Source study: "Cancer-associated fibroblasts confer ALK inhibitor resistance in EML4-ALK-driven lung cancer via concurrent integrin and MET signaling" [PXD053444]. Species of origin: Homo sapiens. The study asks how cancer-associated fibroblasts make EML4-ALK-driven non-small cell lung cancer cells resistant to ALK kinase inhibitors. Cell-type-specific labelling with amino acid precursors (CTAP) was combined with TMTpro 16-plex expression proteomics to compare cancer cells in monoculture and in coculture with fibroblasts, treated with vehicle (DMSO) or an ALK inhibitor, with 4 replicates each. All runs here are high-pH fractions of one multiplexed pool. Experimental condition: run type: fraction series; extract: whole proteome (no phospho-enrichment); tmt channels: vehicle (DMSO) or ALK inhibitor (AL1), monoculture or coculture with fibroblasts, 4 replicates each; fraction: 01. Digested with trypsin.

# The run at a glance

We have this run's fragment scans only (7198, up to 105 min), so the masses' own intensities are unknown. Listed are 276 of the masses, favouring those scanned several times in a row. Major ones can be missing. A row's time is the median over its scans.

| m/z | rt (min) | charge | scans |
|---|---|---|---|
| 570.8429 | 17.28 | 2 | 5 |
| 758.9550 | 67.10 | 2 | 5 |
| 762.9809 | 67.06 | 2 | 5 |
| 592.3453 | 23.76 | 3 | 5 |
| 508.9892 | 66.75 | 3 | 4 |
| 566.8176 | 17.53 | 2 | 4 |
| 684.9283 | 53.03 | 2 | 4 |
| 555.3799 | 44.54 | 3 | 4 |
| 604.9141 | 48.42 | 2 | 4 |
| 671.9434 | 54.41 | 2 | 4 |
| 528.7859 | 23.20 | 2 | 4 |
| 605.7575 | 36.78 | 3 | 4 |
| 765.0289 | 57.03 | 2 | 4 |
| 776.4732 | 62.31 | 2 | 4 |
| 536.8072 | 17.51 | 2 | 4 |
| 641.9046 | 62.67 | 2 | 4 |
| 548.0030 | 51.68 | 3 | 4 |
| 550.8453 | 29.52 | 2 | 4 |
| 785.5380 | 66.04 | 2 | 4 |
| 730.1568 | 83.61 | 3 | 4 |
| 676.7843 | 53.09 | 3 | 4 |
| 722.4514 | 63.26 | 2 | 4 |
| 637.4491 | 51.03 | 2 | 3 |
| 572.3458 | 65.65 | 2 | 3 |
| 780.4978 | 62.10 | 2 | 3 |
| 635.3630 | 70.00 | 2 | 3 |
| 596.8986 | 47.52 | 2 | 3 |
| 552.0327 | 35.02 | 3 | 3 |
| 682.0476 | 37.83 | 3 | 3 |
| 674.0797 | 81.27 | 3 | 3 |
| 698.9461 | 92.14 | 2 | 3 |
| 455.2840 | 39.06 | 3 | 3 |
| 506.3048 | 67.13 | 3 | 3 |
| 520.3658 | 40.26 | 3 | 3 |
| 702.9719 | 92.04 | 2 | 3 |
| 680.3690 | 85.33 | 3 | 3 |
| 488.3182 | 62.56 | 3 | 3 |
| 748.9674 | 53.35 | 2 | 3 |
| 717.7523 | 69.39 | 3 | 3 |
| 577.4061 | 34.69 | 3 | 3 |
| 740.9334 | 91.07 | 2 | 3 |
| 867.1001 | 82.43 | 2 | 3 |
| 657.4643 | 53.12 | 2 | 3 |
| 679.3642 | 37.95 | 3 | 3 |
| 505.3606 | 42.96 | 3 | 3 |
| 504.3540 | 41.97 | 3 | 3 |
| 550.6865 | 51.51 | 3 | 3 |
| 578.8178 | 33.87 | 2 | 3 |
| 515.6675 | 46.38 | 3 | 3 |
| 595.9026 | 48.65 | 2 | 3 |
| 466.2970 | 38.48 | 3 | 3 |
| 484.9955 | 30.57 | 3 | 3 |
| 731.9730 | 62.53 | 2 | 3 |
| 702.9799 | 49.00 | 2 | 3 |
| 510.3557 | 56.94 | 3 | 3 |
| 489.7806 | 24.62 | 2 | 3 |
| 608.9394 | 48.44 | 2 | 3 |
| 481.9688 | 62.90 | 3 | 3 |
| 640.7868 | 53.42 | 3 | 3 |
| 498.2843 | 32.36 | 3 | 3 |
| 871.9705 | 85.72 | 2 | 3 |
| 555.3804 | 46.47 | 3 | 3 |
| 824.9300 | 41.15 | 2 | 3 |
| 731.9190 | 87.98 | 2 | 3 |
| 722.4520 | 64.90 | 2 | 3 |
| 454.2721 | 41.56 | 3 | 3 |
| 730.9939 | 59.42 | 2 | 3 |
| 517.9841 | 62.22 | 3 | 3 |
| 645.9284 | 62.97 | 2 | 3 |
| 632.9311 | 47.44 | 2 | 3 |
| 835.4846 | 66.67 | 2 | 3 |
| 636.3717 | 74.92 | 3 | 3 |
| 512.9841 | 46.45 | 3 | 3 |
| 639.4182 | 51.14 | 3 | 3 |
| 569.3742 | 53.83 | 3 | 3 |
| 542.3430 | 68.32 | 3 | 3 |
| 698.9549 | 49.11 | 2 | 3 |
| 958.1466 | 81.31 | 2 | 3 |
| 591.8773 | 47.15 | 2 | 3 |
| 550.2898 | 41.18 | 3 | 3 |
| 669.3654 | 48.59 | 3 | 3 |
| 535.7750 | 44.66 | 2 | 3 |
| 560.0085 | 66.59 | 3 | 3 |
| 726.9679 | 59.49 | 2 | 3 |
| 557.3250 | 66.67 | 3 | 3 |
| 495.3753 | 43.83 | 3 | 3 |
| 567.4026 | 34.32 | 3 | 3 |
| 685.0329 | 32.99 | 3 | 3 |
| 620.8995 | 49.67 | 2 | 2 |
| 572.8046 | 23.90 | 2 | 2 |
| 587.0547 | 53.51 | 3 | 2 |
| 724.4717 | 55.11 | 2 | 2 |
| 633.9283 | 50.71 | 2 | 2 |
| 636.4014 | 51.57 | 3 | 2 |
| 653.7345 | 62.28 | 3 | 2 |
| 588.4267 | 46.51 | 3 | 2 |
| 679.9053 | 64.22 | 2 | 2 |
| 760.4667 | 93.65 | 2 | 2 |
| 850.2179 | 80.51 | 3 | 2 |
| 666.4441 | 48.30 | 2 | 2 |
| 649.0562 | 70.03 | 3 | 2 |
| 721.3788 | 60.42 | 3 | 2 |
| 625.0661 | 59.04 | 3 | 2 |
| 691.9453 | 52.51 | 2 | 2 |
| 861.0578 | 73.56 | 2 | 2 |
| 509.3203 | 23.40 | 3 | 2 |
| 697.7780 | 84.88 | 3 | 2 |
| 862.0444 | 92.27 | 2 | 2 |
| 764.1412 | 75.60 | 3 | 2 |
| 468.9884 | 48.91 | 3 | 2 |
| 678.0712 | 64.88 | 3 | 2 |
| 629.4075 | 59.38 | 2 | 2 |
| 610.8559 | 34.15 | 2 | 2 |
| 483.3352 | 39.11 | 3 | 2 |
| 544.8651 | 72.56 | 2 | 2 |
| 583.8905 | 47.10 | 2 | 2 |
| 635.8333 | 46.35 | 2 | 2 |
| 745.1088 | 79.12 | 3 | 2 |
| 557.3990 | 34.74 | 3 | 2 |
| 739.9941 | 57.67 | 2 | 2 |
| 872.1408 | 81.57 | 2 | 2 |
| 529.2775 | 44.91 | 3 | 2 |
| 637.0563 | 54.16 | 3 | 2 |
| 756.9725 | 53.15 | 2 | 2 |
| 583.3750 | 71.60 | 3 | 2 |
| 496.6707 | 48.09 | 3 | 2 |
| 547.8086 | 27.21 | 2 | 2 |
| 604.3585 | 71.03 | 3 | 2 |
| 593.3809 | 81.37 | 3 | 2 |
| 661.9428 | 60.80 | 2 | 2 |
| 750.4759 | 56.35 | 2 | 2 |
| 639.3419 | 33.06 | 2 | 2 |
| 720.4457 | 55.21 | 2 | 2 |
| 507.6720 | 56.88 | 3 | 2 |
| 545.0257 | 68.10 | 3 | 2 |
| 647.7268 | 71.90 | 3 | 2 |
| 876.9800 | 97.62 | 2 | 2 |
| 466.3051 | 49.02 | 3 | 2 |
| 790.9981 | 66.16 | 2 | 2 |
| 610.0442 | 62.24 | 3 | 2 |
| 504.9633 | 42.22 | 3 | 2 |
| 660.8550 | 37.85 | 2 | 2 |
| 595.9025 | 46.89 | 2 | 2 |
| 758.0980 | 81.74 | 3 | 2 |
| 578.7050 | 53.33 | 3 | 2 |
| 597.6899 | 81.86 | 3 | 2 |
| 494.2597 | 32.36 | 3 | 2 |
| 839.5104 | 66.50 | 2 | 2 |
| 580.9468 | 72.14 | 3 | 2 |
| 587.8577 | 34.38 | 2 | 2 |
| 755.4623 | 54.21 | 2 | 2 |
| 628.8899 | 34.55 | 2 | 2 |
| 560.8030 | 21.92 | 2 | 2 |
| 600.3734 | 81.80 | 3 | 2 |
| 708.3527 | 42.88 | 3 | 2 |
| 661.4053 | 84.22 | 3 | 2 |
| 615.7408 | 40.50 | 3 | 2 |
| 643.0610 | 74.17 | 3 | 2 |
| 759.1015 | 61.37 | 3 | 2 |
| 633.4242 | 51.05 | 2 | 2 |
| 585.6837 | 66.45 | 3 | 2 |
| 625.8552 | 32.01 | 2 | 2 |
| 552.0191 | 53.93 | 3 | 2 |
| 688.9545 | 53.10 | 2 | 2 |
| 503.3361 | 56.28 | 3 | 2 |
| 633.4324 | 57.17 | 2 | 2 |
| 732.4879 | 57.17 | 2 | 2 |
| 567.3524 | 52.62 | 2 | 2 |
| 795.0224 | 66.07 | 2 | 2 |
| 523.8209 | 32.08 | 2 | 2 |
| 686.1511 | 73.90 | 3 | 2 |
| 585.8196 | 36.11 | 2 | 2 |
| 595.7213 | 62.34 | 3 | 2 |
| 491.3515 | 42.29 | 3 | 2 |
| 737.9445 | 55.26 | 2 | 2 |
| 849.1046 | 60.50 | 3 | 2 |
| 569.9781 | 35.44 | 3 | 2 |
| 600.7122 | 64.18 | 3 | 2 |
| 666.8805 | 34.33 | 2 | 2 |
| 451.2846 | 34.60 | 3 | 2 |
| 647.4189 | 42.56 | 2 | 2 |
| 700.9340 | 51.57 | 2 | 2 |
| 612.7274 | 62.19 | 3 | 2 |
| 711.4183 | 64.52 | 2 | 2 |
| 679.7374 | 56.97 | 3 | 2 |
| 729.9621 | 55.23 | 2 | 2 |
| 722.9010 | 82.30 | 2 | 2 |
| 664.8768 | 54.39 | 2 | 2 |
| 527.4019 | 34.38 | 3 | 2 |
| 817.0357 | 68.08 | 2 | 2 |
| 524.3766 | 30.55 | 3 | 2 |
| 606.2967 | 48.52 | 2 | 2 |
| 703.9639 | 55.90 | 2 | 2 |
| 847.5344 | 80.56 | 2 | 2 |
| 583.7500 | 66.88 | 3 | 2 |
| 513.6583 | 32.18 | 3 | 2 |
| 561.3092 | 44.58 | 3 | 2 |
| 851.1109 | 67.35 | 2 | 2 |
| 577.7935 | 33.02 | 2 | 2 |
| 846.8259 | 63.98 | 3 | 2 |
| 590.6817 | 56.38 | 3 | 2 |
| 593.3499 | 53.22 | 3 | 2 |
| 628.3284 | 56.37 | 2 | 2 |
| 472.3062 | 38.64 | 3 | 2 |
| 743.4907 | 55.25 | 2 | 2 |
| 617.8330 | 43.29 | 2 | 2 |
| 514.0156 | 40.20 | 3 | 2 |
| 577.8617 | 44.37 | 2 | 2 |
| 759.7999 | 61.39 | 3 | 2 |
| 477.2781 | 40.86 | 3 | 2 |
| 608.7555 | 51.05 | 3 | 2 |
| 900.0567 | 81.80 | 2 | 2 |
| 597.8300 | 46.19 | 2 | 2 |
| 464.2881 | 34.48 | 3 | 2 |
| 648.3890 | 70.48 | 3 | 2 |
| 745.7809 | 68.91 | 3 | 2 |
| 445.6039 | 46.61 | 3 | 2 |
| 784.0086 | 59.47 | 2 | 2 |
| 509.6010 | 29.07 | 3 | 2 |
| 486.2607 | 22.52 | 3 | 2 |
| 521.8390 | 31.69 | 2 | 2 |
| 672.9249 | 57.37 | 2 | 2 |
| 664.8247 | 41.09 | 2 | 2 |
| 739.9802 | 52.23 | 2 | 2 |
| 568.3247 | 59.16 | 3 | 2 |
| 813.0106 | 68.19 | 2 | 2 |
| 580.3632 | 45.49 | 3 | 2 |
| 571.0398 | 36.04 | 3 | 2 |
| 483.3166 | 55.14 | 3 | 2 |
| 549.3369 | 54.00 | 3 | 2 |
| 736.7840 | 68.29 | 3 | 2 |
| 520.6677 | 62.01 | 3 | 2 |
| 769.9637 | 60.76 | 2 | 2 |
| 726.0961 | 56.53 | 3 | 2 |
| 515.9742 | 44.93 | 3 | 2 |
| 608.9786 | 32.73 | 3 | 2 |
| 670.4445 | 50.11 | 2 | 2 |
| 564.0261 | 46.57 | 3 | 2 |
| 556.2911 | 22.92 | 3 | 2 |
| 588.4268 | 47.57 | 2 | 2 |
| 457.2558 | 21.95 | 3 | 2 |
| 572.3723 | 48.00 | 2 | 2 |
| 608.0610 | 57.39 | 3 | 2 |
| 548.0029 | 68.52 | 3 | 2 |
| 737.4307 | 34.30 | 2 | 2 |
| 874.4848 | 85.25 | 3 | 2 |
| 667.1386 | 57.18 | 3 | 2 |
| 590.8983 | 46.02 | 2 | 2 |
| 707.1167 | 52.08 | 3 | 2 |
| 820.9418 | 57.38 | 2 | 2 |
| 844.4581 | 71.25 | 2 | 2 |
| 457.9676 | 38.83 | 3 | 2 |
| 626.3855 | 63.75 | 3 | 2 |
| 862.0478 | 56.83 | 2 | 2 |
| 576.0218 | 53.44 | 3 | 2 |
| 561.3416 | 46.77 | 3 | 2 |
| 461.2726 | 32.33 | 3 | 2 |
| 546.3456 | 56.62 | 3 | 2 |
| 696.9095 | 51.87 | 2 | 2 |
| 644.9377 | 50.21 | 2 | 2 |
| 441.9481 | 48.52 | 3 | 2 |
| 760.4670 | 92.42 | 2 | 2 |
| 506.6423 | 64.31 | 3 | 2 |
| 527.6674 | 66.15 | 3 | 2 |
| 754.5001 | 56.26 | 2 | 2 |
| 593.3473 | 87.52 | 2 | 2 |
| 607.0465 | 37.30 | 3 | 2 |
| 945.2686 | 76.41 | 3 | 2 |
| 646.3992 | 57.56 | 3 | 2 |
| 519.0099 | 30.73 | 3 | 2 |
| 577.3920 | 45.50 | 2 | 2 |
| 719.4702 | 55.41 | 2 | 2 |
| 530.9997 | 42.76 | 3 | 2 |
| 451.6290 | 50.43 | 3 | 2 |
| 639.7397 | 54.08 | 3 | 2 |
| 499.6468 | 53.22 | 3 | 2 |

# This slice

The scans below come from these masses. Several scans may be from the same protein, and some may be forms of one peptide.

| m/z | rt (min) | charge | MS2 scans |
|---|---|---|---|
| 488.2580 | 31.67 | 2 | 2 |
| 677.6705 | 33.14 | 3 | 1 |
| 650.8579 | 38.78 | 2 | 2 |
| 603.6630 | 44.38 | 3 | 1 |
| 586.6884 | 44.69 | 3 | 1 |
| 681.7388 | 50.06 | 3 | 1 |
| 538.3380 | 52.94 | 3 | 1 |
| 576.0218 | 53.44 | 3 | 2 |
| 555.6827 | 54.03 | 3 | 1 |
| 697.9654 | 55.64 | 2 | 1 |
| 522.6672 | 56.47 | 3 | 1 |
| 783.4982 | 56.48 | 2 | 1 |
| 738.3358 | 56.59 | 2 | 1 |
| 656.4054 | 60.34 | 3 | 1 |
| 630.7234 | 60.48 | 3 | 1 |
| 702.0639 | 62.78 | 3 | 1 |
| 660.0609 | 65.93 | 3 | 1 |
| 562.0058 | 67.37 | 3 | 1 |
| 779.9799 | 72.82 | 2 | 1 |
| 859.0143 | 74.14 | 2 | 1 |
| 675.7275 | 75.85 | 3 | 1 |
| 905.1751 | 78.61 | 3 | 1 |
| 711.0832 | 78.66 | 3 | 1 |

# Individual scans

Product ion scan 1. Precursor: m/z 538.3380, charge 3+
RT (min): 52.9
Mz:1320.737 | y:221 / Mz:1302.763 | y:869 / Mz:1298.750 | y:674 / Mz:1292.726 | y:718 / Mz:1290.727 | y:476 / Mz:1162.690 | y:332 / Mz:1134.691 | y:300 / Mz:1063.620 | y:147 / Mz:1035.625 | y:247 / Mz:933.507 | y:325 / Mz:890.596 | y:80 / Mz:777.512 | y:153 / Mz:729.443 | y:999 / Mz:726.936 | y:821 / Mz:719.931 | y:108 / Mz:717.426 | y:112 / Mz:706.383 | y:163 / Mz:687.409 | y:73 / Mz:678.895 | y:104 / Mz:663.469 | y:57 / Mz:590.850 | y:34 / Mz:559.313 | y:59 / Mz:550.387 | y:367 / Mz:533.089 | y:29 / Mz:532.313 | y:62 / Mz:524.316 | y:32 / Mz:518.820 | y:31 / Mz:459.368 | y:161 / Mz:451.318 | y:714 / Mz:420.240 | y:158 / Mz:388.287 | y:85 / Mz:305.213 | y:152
Match: [TMTpro]-DRFLGGLVK[TMTpro] (0.99)
What each peak is: 305.213 [tag ion], 420.240 [b1], 451.318 [y1], 532.313 [b7^2], 550.387 [y2], 559.313 [b2-17], 663.469 [y3], 706.383 [b3-17], 777.512 [y5], 890.596 [y6], 933.507 [b6-17], 1035.625 [a7], 1063.620 [b7], 1134.691 [a8], 1162.690 [b8]

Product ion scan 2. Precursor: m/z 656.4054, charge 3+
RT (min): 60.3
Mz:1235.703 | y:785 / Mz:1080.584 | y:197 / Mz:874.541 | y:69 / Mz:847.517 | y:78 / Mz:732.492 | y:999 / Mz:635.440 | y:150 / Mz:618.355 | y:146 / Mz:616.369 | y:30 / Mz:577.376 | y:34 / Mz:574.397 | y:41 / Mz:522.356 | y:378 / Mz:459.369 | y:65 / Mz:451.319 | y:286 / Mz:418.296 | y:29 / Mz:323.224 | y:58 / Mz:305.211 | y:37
Match: [TMTpro]-RTALQVFDPLAK[TMTpro] (0.99)
What each peak is: 305.211 [tag ion], 451.319 [y1], 522.356 [y2], 616.369 [b3-17], 618.355 [b8^2], 635.440 [y3], 732.492 [y4], 847.517 [y5], 874.541 [b5], 1235.703 [b8]

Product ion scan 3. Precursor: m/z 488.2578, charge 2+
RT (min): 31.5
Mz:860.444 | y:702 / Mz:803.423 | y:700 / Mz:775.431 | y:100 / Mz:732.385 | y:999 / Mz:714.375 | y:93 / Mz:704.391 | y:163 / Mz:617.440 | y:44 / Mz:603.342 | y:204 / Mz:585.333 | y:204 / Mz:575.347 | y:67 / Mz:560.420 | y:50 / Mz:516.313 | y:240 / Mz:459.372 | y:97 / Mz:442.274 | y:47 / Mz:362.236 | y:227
Match: [TMTpro]-GPGSEAGP (0.99)
What each peak is: 362.236 [b1], 516.313 [b3], 575.347 [a4], 585.333 [b4-18], 603.342 [b4], 704.391 [a5], 714.375 [b5-18], 732.385 [b5], 775.431 [a6], 803.423 [b6], 860.444 [b7]

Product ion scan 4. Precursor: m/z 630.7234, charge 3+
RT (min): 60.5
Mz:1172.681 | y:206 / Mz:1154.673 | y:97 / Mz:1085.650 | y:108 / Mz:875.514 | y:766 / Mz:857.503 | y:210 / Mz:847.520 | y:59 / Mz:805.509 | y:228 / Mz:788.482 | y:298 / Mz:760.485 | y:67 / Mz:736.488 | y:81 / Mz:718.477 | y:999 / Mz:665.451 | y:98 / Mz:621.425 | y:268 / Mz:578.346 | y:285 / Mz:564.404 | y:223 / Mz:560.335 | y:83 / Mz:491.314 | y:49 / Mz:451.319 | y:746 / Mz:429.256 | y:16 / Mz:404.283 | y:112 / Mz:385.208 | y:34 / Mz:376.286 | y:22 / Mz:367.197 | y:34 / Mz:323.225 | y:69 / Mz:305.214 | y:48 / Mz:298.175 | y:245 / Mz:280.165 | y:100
Match: [TMTpro]-VSSPLSPLSPGIK[TMTpro] (0.99)
What each peak is: 280.165 [internal SPL-18], 298.175 [internal SPL], 305.214 [tag ion], 376.286 [a1], 385.208 [internal SSPL], 404.283 [b1], 451.319 [y1], 491.314 [b2], 560.335 [b3-18], 564.404 [y2], 578.346 [b3], 621.425 [y3], 718.477 [y4], 760.485 [a5], 788.482 [b5], 805.509 [y5], 847.520 [a6], 857.503 [b6-18], 875.514 [b6], 1085.650 [b8], 1154.673 [b9-18], 1172.681 [b9]

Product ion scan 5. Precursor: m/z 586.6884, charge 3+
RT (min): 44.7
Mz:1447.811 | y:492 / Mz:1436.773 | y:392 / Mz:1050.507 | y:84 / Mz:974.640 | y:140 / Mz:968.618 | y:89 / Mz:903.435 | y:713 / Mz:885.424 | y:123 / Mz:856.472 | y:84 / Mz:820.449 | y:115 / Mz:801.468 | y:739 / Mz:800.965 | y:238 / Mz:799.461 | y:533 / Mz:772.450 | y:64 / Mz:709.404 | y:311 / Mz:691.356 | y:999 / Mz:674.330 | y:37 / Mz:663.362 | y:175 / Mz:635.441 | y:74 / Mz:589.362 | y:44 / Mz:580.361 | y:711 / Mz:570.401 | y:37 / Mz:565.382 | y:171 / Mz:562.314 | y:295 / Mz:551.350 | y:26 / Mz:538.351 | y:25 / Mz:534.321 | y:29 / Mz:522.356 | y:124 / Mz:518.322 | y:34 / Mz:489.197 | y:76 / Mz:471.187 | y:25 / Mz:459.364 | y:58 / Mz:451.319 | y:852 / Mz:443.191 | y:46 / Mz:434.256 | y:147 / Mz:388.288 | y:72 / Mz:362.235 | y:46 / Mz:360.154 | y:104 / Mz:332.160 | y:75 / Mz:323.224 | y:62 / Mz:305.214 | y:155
Match: [TMTpro]-GVGASGSFRLAK[TMTpro] (0.99)
What each peak is: 305.214 [tag ion], 362.235 [b1], 451.319 [y1], 518.322 [b3], 522.356 [y2], 562.314 [b9^2], 589.362 [b4], 635.441 [y3], 820.449 [b7]

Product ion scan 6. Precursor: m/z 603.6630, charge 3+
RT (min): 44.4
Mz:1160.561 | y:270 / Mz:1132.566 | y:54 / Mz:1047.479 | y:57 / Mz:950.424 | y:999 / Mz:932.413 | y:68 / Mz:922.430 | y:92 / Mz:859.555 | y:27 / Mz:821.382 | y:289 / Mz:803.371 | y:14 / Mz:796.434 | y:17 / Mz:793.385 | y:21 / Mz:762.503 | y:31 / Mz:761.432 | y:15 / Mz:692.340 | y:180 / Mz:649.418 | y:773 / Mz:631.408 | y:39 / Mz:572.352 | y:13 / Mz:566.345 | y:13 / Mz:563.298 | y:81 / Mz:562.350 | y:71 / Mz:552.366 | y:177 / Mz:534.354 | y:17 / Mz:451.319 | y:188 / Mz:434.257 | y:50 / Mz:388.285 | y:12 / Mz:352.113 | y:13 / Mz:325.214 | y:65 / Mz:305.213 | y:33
Match: [TMTpro]-EEEEEPLPTK[TMTpro] (0.99)
What each peak is: 305.213 [tag ion], 325.214 [y3^2], 434.257 [b1], 451.319 [y1], 534.354 [y2-18], 552.366 [y2], 563.298 [b2], 631.408 [y3-18], 649.418 [y3], 692.340 [b3], 762.503 [y4], 793.385 [a4], 803.371 [b4-18], 821.382 [b4], 859.555 [y5], 922.430 [a5], 932.413 [b5-18], 950.424 [b5], 1047.479 [b6], 1132.566 [a7], 1160.561 [b7]

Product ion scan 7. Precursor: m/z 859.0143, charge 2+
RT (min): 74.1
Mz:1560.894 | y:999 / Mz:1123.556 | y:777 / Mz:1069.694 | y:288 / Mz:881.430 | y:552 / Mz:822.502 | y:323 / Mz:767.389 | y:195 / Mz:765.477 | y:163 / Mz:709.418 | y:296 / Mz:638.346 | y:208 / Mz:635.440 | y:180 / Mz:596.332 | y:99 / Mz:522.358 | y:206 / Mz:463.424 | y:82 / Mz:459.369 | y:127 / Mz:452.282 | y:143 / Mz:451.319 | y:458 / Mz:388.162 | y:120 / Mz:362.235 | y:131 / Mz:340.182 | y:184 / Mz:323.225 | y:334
Match: [TMTpro]-GAYLLMELAK[TMTpro] (0.99)
What each peak is: 362.235 [b1], 451.319 [y1], 522.358 [y2], 596.332 [b3], 635.440 [y3], 709.418 [b4], 822.502 [b5]

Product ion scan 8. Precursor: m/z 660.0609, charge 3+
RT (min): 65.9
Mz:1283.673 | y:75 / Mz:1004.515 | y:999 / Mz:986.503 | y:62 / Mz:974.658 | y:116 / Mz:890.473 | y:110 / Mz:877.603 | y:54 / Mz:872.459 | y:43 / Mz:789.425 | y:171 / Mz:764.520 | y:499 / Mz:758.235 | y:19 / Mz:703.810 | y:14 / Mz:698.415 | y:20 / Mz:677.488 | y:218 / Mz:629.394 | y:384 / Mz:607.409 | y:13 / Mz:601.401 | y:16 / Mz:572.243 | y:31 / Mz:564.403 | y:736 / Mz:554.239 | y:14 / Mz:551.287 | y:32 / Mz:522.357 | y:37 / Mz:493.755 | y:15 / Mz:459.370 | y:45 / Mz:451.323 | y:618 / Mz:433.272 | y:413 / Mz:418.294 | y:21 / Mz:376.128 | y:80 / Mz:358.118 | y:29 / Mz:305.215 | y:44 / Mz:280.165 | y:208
Match: [TMTpro]-QPVC[Carbamidomethyl]TNPLSILK[TMTpro] (0.99)
What each peak is: 305.215 [tag ion], 358.118 [internal C[Carbamidomethyl]TN-18], 376.128 [internal C[Carbamidomethyl]TN], 433.272 [b1], 451.323 [y1], 564.403 [y2], 601.401 [a3], 629.394 [b3], 677.488 [y3], 764.520 [y4], 789.425 [b4], 872.459 [b5-18], 877.603 [y5], 890.473 [b5], 974.658 [y6], 986.503 [b6-18], 1004.515 [b6], 1283.673 [b9-18]

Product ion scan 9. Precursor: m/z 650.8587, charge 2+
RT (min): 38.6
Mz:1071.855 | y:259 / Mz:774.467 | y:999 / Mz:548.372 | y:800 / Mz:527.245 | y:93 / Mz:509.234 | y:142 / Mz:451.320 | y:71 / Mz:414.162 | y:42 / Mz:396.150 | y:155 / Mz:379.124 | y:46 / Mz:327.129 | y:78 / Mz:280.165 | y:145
Match: NDPSLPEPK[TMTpro] (0.99)
What each peak is: 327.129 [b3], 396.150 [b4-18], 414.162 [b4], 451.320 [y1], 509.234 [b5-18], 527.245 [b5], 548.372 [y2], 774.467 [y4]

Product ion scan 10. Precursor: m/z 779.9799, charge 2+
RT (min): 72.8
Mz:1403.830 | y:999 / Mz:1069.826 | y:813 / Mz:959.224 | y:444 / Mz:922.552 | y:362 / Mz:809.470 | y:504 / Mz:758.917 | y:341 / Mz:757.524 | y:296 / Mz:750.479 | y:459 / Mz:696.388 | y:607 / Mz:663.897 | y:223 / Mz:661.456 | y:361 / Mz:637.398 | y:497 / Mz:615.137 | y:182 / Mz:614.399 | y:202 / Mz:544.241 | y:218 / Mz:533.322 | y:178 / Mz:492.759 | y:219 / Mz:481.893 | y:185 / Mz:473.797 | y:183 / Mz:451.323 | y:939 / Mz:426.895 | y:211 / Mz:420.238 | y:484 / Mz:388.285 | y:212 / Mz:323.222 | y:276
Match: [TMTpro]-DLYILWK[TMTpro] (0.99)
What each peak is: 420.238 [b1], 451.323 [y1], 533.322 [b2], 637.398 [y2], 696.388 [b3], 750.479 [y3], 809.470 [b4], 922.552 [b5]

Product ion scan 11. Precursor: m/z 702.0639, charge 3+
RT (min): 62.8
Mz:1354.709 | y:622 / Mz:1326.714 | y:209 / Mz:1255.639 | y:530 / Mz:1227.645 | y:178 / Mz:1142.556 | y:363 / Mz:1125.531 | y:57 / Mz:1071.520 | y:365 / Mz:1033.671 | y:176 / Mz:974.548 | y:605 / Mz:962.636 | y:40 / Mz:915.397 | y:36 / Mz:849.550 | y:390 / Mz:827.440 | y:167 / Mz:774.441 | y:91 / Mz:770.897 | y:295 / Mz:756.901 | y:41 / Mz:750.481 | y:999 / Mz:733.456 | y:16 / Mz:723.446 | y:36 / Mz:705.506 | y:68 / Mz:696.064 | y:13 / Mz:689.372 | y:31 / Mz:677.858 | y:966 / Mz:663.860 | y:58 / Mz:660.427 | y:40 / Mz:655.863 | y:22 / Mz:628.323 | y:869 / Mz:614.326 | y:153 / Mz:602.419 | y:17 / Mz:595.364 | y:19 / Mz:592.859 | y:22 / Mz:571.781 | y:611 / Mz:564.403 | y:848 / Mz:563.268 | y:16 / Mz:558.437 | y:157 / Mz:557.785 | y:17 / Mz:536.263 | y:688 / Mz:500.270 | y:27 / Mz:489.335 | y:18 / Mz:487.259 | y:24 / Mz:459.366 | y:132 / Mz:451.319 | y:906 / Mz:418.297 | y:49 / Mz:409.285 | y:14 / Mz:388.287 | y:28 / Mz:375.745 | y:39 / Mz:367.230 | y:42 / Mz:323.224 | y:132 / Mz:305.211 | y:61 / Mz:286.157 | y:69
Match: [TMTpro]-RMNYSDAIVWLK[TMTpro] (0.99)
What each peak is: 367.230 [y3-17^2], 375.745 [y3^2], 451.319 [y1], 536.263 [b6^2], 563.268 [b7-17^2], 564.403 [y2], 571.781 [b7^2], 628.323 [b8^2], 677.858 [b9^2], 689.372 [b3-17], 696.064 [precursor-18^3], 733.456 [y3-17], 750.481 [y3], 770.897 [b10^2], 827.440 [b11^2], 849.550 [y4], 962.636 [y5], 1033.671 [y6], 1071.520 [b6], 1125.531 [b7-17], 1142.556 [b7], 1227.645 [a8], 1255.639 [b8], 1326.714 [a9], 1354.709 [b9]

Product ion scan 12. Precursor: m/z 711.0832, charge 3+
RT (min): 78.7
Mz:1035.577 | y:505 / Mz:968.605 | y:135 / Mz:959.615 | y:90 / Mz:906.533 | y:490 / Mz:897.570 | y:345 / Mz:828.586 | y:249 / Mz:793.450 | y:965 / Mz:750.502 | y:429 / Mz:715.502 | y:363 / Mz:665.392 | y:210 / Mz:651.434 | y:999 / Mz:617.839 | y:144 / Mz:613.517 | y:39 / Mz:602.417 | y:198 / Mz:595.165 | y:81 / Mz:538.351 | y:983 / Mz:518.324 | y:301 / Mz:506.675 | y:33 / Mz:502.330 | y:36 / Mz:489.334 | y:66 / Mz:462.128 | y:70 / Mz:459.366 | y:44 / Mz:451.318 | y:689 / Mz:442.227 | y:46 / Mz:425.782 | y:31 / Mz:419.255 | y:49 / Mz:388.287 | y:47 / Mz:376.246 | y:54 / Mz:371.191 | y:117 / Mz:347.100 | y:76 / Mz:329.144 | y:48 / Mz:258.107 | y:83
Match: [TMTpro]-NVFQLEQAFVLSK[TMTpro] (0.99)
What each peak is: 258.107 [internal EQ], 329.144 [internal EQA], 371.191 [internal QLE], 419.255 [b1], 442.227 [internal LEQA], 451.318 [y1], 518.324 [b2], 538.351 [y2], 651.434 [y3], 665.392 [b3], 750.502 [y4], 793.450 [b4], 897.570 [y5], 906.533 [b5], 968.605 [y6], 1035.577 [b6]

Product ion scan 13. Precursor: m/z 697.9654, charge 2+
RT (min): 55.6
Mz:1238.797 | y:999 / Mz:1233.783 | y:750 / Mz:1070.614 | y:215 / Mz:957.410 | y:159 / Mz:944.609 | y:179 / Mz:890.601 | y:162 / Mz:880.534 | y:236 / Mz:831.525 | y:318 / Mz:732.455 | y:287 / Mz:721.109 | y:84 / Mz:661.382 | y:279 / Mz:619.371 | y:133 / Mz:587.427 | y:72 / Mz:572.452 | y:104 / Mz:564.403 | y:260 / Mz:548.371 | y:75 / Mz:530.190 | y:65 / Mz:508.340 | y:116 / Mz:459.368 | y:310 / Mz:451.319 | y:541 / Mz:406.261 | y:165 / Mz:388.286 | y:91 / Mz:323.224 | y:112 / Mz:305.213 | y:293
Match: [TMTpro]-TVNLVLK[TMTpro] (0.99)
What each peak is: 305.213 [tag ion], 406.261 [b1], 451.319 [y1], 564.403 [y2], 619.371 [b3], 732.455 [b4], 831.525 [b5], 890.601 [y5], 944.609 [b6]

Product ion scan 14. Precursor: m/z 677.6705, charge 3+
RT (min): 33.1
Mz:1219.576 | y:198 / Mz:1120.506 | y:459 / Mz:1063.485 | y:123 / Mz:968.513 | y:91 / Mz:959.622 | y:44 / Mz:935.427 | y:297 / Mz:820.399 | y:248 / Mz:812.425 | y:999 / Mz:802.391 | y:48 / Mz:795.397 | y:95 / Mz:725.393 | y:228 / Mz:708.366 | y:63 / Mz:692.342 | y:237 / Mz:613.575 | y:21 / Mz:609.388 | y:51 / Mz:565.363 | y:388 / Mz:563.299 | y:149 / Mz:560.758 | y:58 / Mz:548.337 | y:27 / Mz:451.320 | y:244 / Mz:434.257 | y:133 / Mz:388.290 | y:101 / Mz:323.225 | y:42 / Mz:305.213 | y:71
Match: [TMTpro]-EEEQDQGVSC[Carbamidomethyl]NK[TMTpro] (0.99)
What each peak is: 305.213 [tag ion], 434.257 [b1], 451.320 [y1], 548.337 [y2-17], 563.299 [b2], 565.363 [y2], 692.342 [b3], 708.366 [y3-17], 725.393 [y3], 795.397 [y4-17], 802.391 [b4-18], 812.425 [y4], 820.399 [b4], 935.427 [b5], 968.513 [y6], 1063.485 [b6], 1120.506 [b7], 1219.576 [b8]

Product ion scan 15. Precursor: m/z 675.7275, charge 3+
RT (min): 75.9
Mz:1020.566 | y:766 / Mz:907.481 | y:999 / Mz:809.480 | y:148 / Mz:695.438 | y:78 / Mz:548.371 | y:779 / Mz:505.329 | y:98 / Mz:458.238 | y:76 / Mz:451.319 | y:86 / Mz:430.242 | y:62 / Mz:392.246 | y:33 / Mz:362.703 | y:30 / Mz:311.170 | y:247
Match: [TMTpro]-SLWTDIPVNFPK[TMTpro] (0.99)
What each peak is: 311.170 [internal PVN], 392.246 [b1], 451.319 [y1], 458.238 [internal PVNF], 505.329 [b2], 548.371 [y2], 695.438 [y3], 809.480 [y4], 907.481 [b5], 1020.566 [b6]

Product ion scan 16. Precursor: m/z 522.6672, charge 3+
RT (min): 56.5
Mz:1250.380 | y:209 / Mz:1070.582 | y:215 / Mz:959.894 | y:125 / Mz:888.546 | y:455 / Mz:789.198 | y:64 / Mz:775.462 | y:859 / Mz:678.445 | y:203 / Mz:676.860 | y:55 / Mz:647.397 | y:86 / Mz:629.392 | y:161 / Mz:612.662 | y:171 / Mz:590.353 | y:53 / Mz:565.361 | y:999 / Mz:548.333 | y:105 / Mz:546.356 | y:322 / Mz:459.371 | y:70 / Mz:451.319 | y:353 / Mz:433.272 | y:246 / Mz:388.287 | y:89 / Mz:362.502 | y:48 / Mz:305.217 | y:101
Match: [TMTpro]-QLTQLINK[TMTpro] (0.99)
What each peak is: 433.272 [b1], 451.319 [y1], 546.356 [b2], 548.333 [y2-17], 565.361 [y2], 629.392 [b3-18], 647.397 [b3], 678.445 [y3], 775.462 [b4], 888.546 [b5]

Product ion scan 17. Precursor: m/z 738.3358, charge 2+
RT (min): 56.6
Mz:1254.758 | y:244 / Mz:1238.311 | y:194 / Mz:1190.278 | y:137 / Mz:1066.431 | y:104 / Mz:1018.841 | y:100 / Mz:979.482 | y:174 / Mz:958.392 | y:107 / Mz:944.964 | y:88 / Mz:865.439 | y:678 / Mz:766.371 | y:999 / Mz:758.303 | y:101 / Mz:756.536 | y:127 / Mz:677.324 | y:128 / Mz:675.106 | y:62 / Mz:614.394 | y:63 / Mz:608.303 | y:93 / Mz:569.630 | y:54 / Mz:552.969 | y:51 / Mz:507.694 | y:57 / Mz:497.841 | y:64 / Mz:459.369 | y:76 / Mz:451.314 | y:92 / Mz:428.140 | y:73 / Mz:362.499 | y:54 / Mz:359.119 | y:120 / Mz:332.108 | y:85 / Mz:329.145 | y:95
Match: [TMTpro]-GDMSAVNDESF (0.90)
What each peak is: 329.145 [internal VND], 332.108 [internal DES], 359.119 [internal NDE], 608.303 [b3], 677.324 [b4-18], 766.371 [b5], 865.439 [b6], 979.482 [b7]

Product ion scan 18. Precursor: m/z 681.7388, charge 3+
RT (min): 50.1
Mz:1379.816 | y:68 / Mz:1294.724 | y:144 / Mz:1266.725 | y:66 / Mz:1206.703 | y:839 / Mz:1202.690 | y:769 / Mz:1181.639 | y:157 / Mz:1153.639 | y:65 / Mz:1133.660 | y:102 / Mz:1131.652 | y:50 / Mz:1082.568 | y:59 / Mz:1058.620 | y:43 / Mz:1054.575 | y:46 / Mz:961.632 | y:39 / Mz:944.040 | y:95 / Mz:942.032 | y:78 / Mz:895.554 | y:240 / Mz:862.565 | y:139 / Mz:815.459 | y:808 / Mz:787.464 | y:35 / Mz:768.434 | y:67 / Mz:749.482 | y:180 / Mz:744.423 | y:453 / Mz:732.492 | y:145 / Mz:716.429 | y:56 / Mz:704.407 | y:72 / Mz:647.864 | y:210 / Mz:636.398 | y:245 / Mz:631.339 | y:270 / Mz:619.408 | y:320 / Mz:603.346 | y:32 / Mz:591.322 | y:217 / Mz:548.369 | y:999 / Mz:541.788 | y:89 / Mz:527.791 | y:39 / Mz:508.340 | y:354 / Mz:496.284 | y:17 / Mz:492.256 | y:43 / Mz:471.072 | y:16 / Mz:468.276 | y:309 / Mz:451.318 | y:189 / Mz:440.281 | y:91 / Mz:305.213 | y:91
Match: [TMTpro]-RAYQC[Carbamidomethyl]VVLLQGK[TMTpro] (0.99)
What each peak is: 305.213 [tag ion], 451.318 [y1], 492.256 [b5^2], 508.340 [y2], 541.788 [b6^2], 591.322 [b7^2], 636.398 [y3], 647.864 [b8^2], 704.407 [b9^2], 749.482 [y4], 768.434 [b10^2], 862.565 [y5], 961.632 [y6], 1054.575 [a6], 1082.568 [b6], 1153.639 [a7], 1181.639 [b7], 1266.725 [a8], 1294.724 [b8]

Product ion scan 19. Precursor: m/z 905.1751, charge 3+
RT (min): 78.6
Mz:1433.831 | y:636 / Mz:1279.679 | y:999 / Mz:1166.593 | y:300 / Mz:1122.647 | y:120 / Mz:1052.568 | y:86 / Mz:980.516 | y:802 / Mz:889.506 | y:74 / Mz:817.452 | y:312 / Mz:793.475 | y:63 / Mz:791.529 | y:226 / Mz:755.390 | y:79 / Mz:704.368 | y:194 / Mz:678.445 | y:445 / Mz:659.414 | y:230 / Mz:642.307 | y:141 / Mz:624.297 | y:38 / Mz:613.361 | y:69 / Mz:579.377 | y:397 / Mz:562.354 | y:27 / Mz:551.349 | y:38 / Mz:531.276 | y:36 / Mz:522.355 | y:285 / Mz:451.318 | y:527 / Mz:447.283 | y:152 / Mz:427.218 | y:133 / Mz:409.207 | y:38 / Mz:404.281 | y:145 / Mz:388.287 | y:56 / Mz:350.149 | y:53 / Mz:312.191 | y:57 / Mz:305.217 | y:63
Match: [TMTpro]-VFLENVIRDAVTYTEHAK[TMTpro] (0.90)
What each peak is: 404.281 [b1], 451.318 [y1], 522.355 [y2], 551.349 [b2], 659.414 [y3], 793.475 [b4], 889.506 [y5], 1052.568 [y6]

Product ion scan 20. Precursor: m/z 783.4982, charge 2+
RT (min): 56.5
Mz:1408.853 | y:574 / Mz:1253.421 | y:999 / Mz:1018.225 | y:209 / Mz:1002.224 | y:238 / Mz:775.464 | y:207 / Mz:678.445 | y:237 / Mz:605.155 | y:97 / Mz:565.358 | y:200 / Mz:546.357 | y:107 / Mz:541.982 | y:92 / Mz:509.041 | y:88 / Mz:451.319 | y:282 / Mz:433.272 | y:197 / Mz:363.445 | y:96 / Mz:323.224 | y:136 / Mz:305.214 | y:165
The same neutral mass as scan 16, at another charge and at about the same time. Shared peaks include scan 16's b1, b2, b4, y1, y2 and y3.
Match: [TMTpro]-QLTQLINK[TMTpro] (0.99)
What each peak is: 305.214 [tag ion], 433.272 [b1], 451.319 [y1], 546.357 [b2], 565.358 [y2], 678.445 [y3], 775.464 [b4]

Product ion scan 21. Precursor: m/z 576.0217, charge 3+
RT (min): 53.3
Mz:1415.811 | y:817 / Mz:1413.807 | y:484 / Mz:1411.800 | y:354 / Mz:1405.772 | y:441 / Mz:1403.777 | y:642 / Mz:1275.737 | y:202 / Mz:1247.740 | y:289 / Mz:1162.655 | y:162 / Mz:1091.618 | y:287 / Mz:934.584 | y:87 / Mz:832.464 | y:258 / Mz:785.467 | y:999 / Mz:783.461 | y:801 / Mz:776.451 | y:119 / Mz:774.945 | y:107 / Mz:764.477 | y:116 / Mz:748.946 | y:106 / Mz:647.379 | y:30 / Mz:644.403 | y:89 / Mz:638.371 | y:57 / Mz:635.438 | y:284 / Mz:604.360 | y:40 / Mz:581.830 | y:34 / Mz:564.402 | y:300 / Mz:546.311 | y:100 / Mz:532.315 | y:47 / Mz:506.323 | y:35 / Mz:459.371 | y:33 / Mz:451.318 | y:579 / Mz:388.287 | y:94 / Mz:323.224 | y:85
Match: [TMTpro]-SRLMGLEALK[TMTpro] (0.99)
What each peak is: 451.318 [y1], 546.311 [b7^2], 564.402 [y2], 581.830 [b8^2], 635.438 [y3], 638.371 [b9^2], 644.403 [b3-17], 764.477 [y4], 832.464 [b5-17], 934.584 [y6], 1091.618 [b7], 1162.655 [b8], 1247.740 [a9], 1275.737 [b9]

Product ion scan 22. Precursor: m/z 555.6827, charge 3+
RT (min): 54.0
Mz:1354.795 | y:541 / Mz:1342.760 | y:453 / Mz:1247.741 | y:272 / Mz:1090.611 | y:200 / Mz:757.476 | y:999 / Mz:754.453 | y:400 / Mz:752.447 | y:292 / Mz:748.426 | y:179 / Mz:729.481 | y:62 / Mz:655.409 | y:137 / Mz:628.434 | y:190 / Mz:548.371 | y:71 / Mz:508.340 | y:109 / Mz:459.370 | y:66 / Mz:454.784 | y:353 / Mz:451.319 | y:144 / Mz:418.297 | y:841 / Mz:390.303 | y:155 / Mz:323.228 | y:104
Match: [TMTpro]-LPIEPRFGK[TMTpro] (0.99)
What each peak is: 390.303 [a1], 418.297 [b1], 451.319 [y1], 454.784 [y5^2], 508.340 [y2], 628.434 [b3], 655.409 [y3], 729.481 [a4], 757.476 [b4], 1247.741 [y8]

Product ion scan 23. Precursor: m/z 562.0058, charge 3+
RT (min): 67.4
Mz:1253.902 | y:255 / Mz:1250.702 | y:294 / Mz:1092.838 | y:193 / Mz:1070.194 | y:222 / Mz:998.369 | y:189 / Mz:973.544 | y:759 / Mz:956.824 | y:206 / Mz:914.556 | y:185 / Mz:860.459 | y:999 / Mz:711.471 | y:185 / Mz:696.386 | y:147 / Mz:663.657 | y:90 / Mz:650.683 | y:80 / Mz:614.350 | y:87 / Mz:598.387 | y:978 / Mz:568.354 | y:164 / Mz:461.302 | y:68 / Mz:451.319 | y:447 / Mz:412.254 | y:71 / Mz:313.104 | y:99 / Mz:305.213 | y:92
Match: [TMTpro]-VQAC[Carbamidomethyl]PILFK[TMTpro] (0.75)
What each peak is: 305.213 [tag ion], 451.319 [y1], 461.302 [y5^2], 598.387 [y2], 711.471 [y3], 860.459 [b5], 973.544 [b6]

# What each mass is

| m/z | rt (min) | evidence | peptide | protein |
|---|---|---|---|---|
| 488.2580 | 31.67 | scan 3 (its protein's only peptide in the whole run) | [TMTpro]-GPGSEAGP | COMT (rests on one peptide) |
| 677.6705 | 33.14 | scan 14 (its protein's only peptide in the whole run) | [TMTpro]-EEEQDQGVSC[Carbamidomethyl]NK[TMTpro] | ARID1A (rests on one peptide) |
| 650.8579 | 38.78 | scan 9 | NDPSLPEPK[TMTpro] | NARS1 |
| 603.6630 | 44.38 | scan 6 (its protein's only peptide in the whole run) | [TMTpro]-EEEEEPLPTK[TMTpro] | ANTXR2 (rests on one peptide) |
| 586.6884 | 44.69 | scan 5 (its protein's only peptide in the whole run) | [TMTpro]-GVGASGSFRLAK[TMTpro] | H1-0 (rests on one peptide) |
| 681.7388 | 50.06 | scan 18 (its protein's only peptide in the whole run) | [TMTpro]-RAYQC[Carbamidomethyl]VVLLQGK[TMTpro] | RARS1 (rests on one peptide) |
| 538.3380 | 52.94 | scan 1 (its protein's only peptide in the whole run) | [TMTpro]-DRFLGGLVK[TMTpro] | ESYT1 (rests on one peptide) |
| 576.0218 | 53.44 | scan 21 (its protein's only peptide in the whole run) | [TMTpro]-SRLMGLEALK[TMTpro] | CCT5 (rests on one peptide) |
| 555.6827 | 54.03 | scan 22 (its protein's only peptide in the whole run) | [TMTpro]-LPIEPRFGK[TMTpro] | DHX9 (rests on one peptide) |
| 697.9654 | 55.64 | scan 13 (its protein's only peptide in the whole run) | [TMTpro]-TVNLVLK[TMTpro] | DST (rests on one peptide) |
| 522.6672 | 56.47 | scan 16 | [TMTpro]-QLTQLINK[TMTpro] | TRIP11 |
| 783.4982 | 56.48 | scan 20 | [TMTpro]-QLTQLINK[TMTpro] | TRIP11 |
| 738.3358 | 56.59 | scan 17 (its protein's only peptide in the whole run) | [TMTpro]-GDMSAVNDESF | RYBP (rests on one peptide) |
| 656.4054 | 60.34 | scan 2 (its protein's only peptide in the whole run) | [TMTpro]-RTALQVFDPLAK[TMTpro] | SYNJ2 (rests on one peptide) |
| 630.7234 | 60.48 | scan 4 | [TMTpro]-VSSPLSPLSPGIK[TMTpro] | CTTNBP2NL |
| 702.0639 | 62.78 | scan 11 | [TMTpro]-RMNYSDAIVWLK[TMTpro] | NARS1 |
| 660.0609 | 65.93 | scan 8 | [TMTpro]-QPVC[Carbamidomethyl]TNPLSILK[TMTpro] | CTTNBP2NL |
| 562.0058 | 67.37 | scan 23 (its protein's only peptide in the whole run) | [TMTpro]-VQAC[Carbamidomethyl]PILFK[TMTpro] (uncertain) | S1PR3, if the peptide is right (rests on one peptide) |
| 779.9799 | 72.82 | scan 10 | [TMTpro]-DLYILWK[TMTpro] | DPP3 |
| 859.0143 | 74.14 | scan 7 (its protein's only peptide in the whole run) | [TMTpro]-GAYLLMELAK[TMTpro] | MGLL (rests on one peptide) |
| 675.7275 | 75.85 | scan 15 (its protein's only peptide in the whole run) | [TMTpro]-SLWTDIPVNFPK[TMTpro] | GALC (rests on one peptide) |
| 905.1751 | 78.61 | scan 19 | [TMTpro]-VFLENVIRDAVTYTEHAK[TMTpro] | H4C1 |
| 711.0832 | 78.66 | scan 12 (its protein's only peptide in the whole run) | [TMTpro]-NVFQLEQAFVLSK[TMTpro] | NAGLU (rests on one peptide) |

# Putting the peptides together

- Scans 4 and 8: 2 peptides of CTTNBP2 N-terminal-like protein (CTTNBP2NL, Q9P2B4). These scans cover residues 73-84 and 555-567 of its 639 residues.
- Scans 9 and 11: 2 peptides of Asparagine--tRNA ligase, cytoplasmic (NARS1, O43776). These scans cover residues 105-113 and 390-401 of its 548 residues.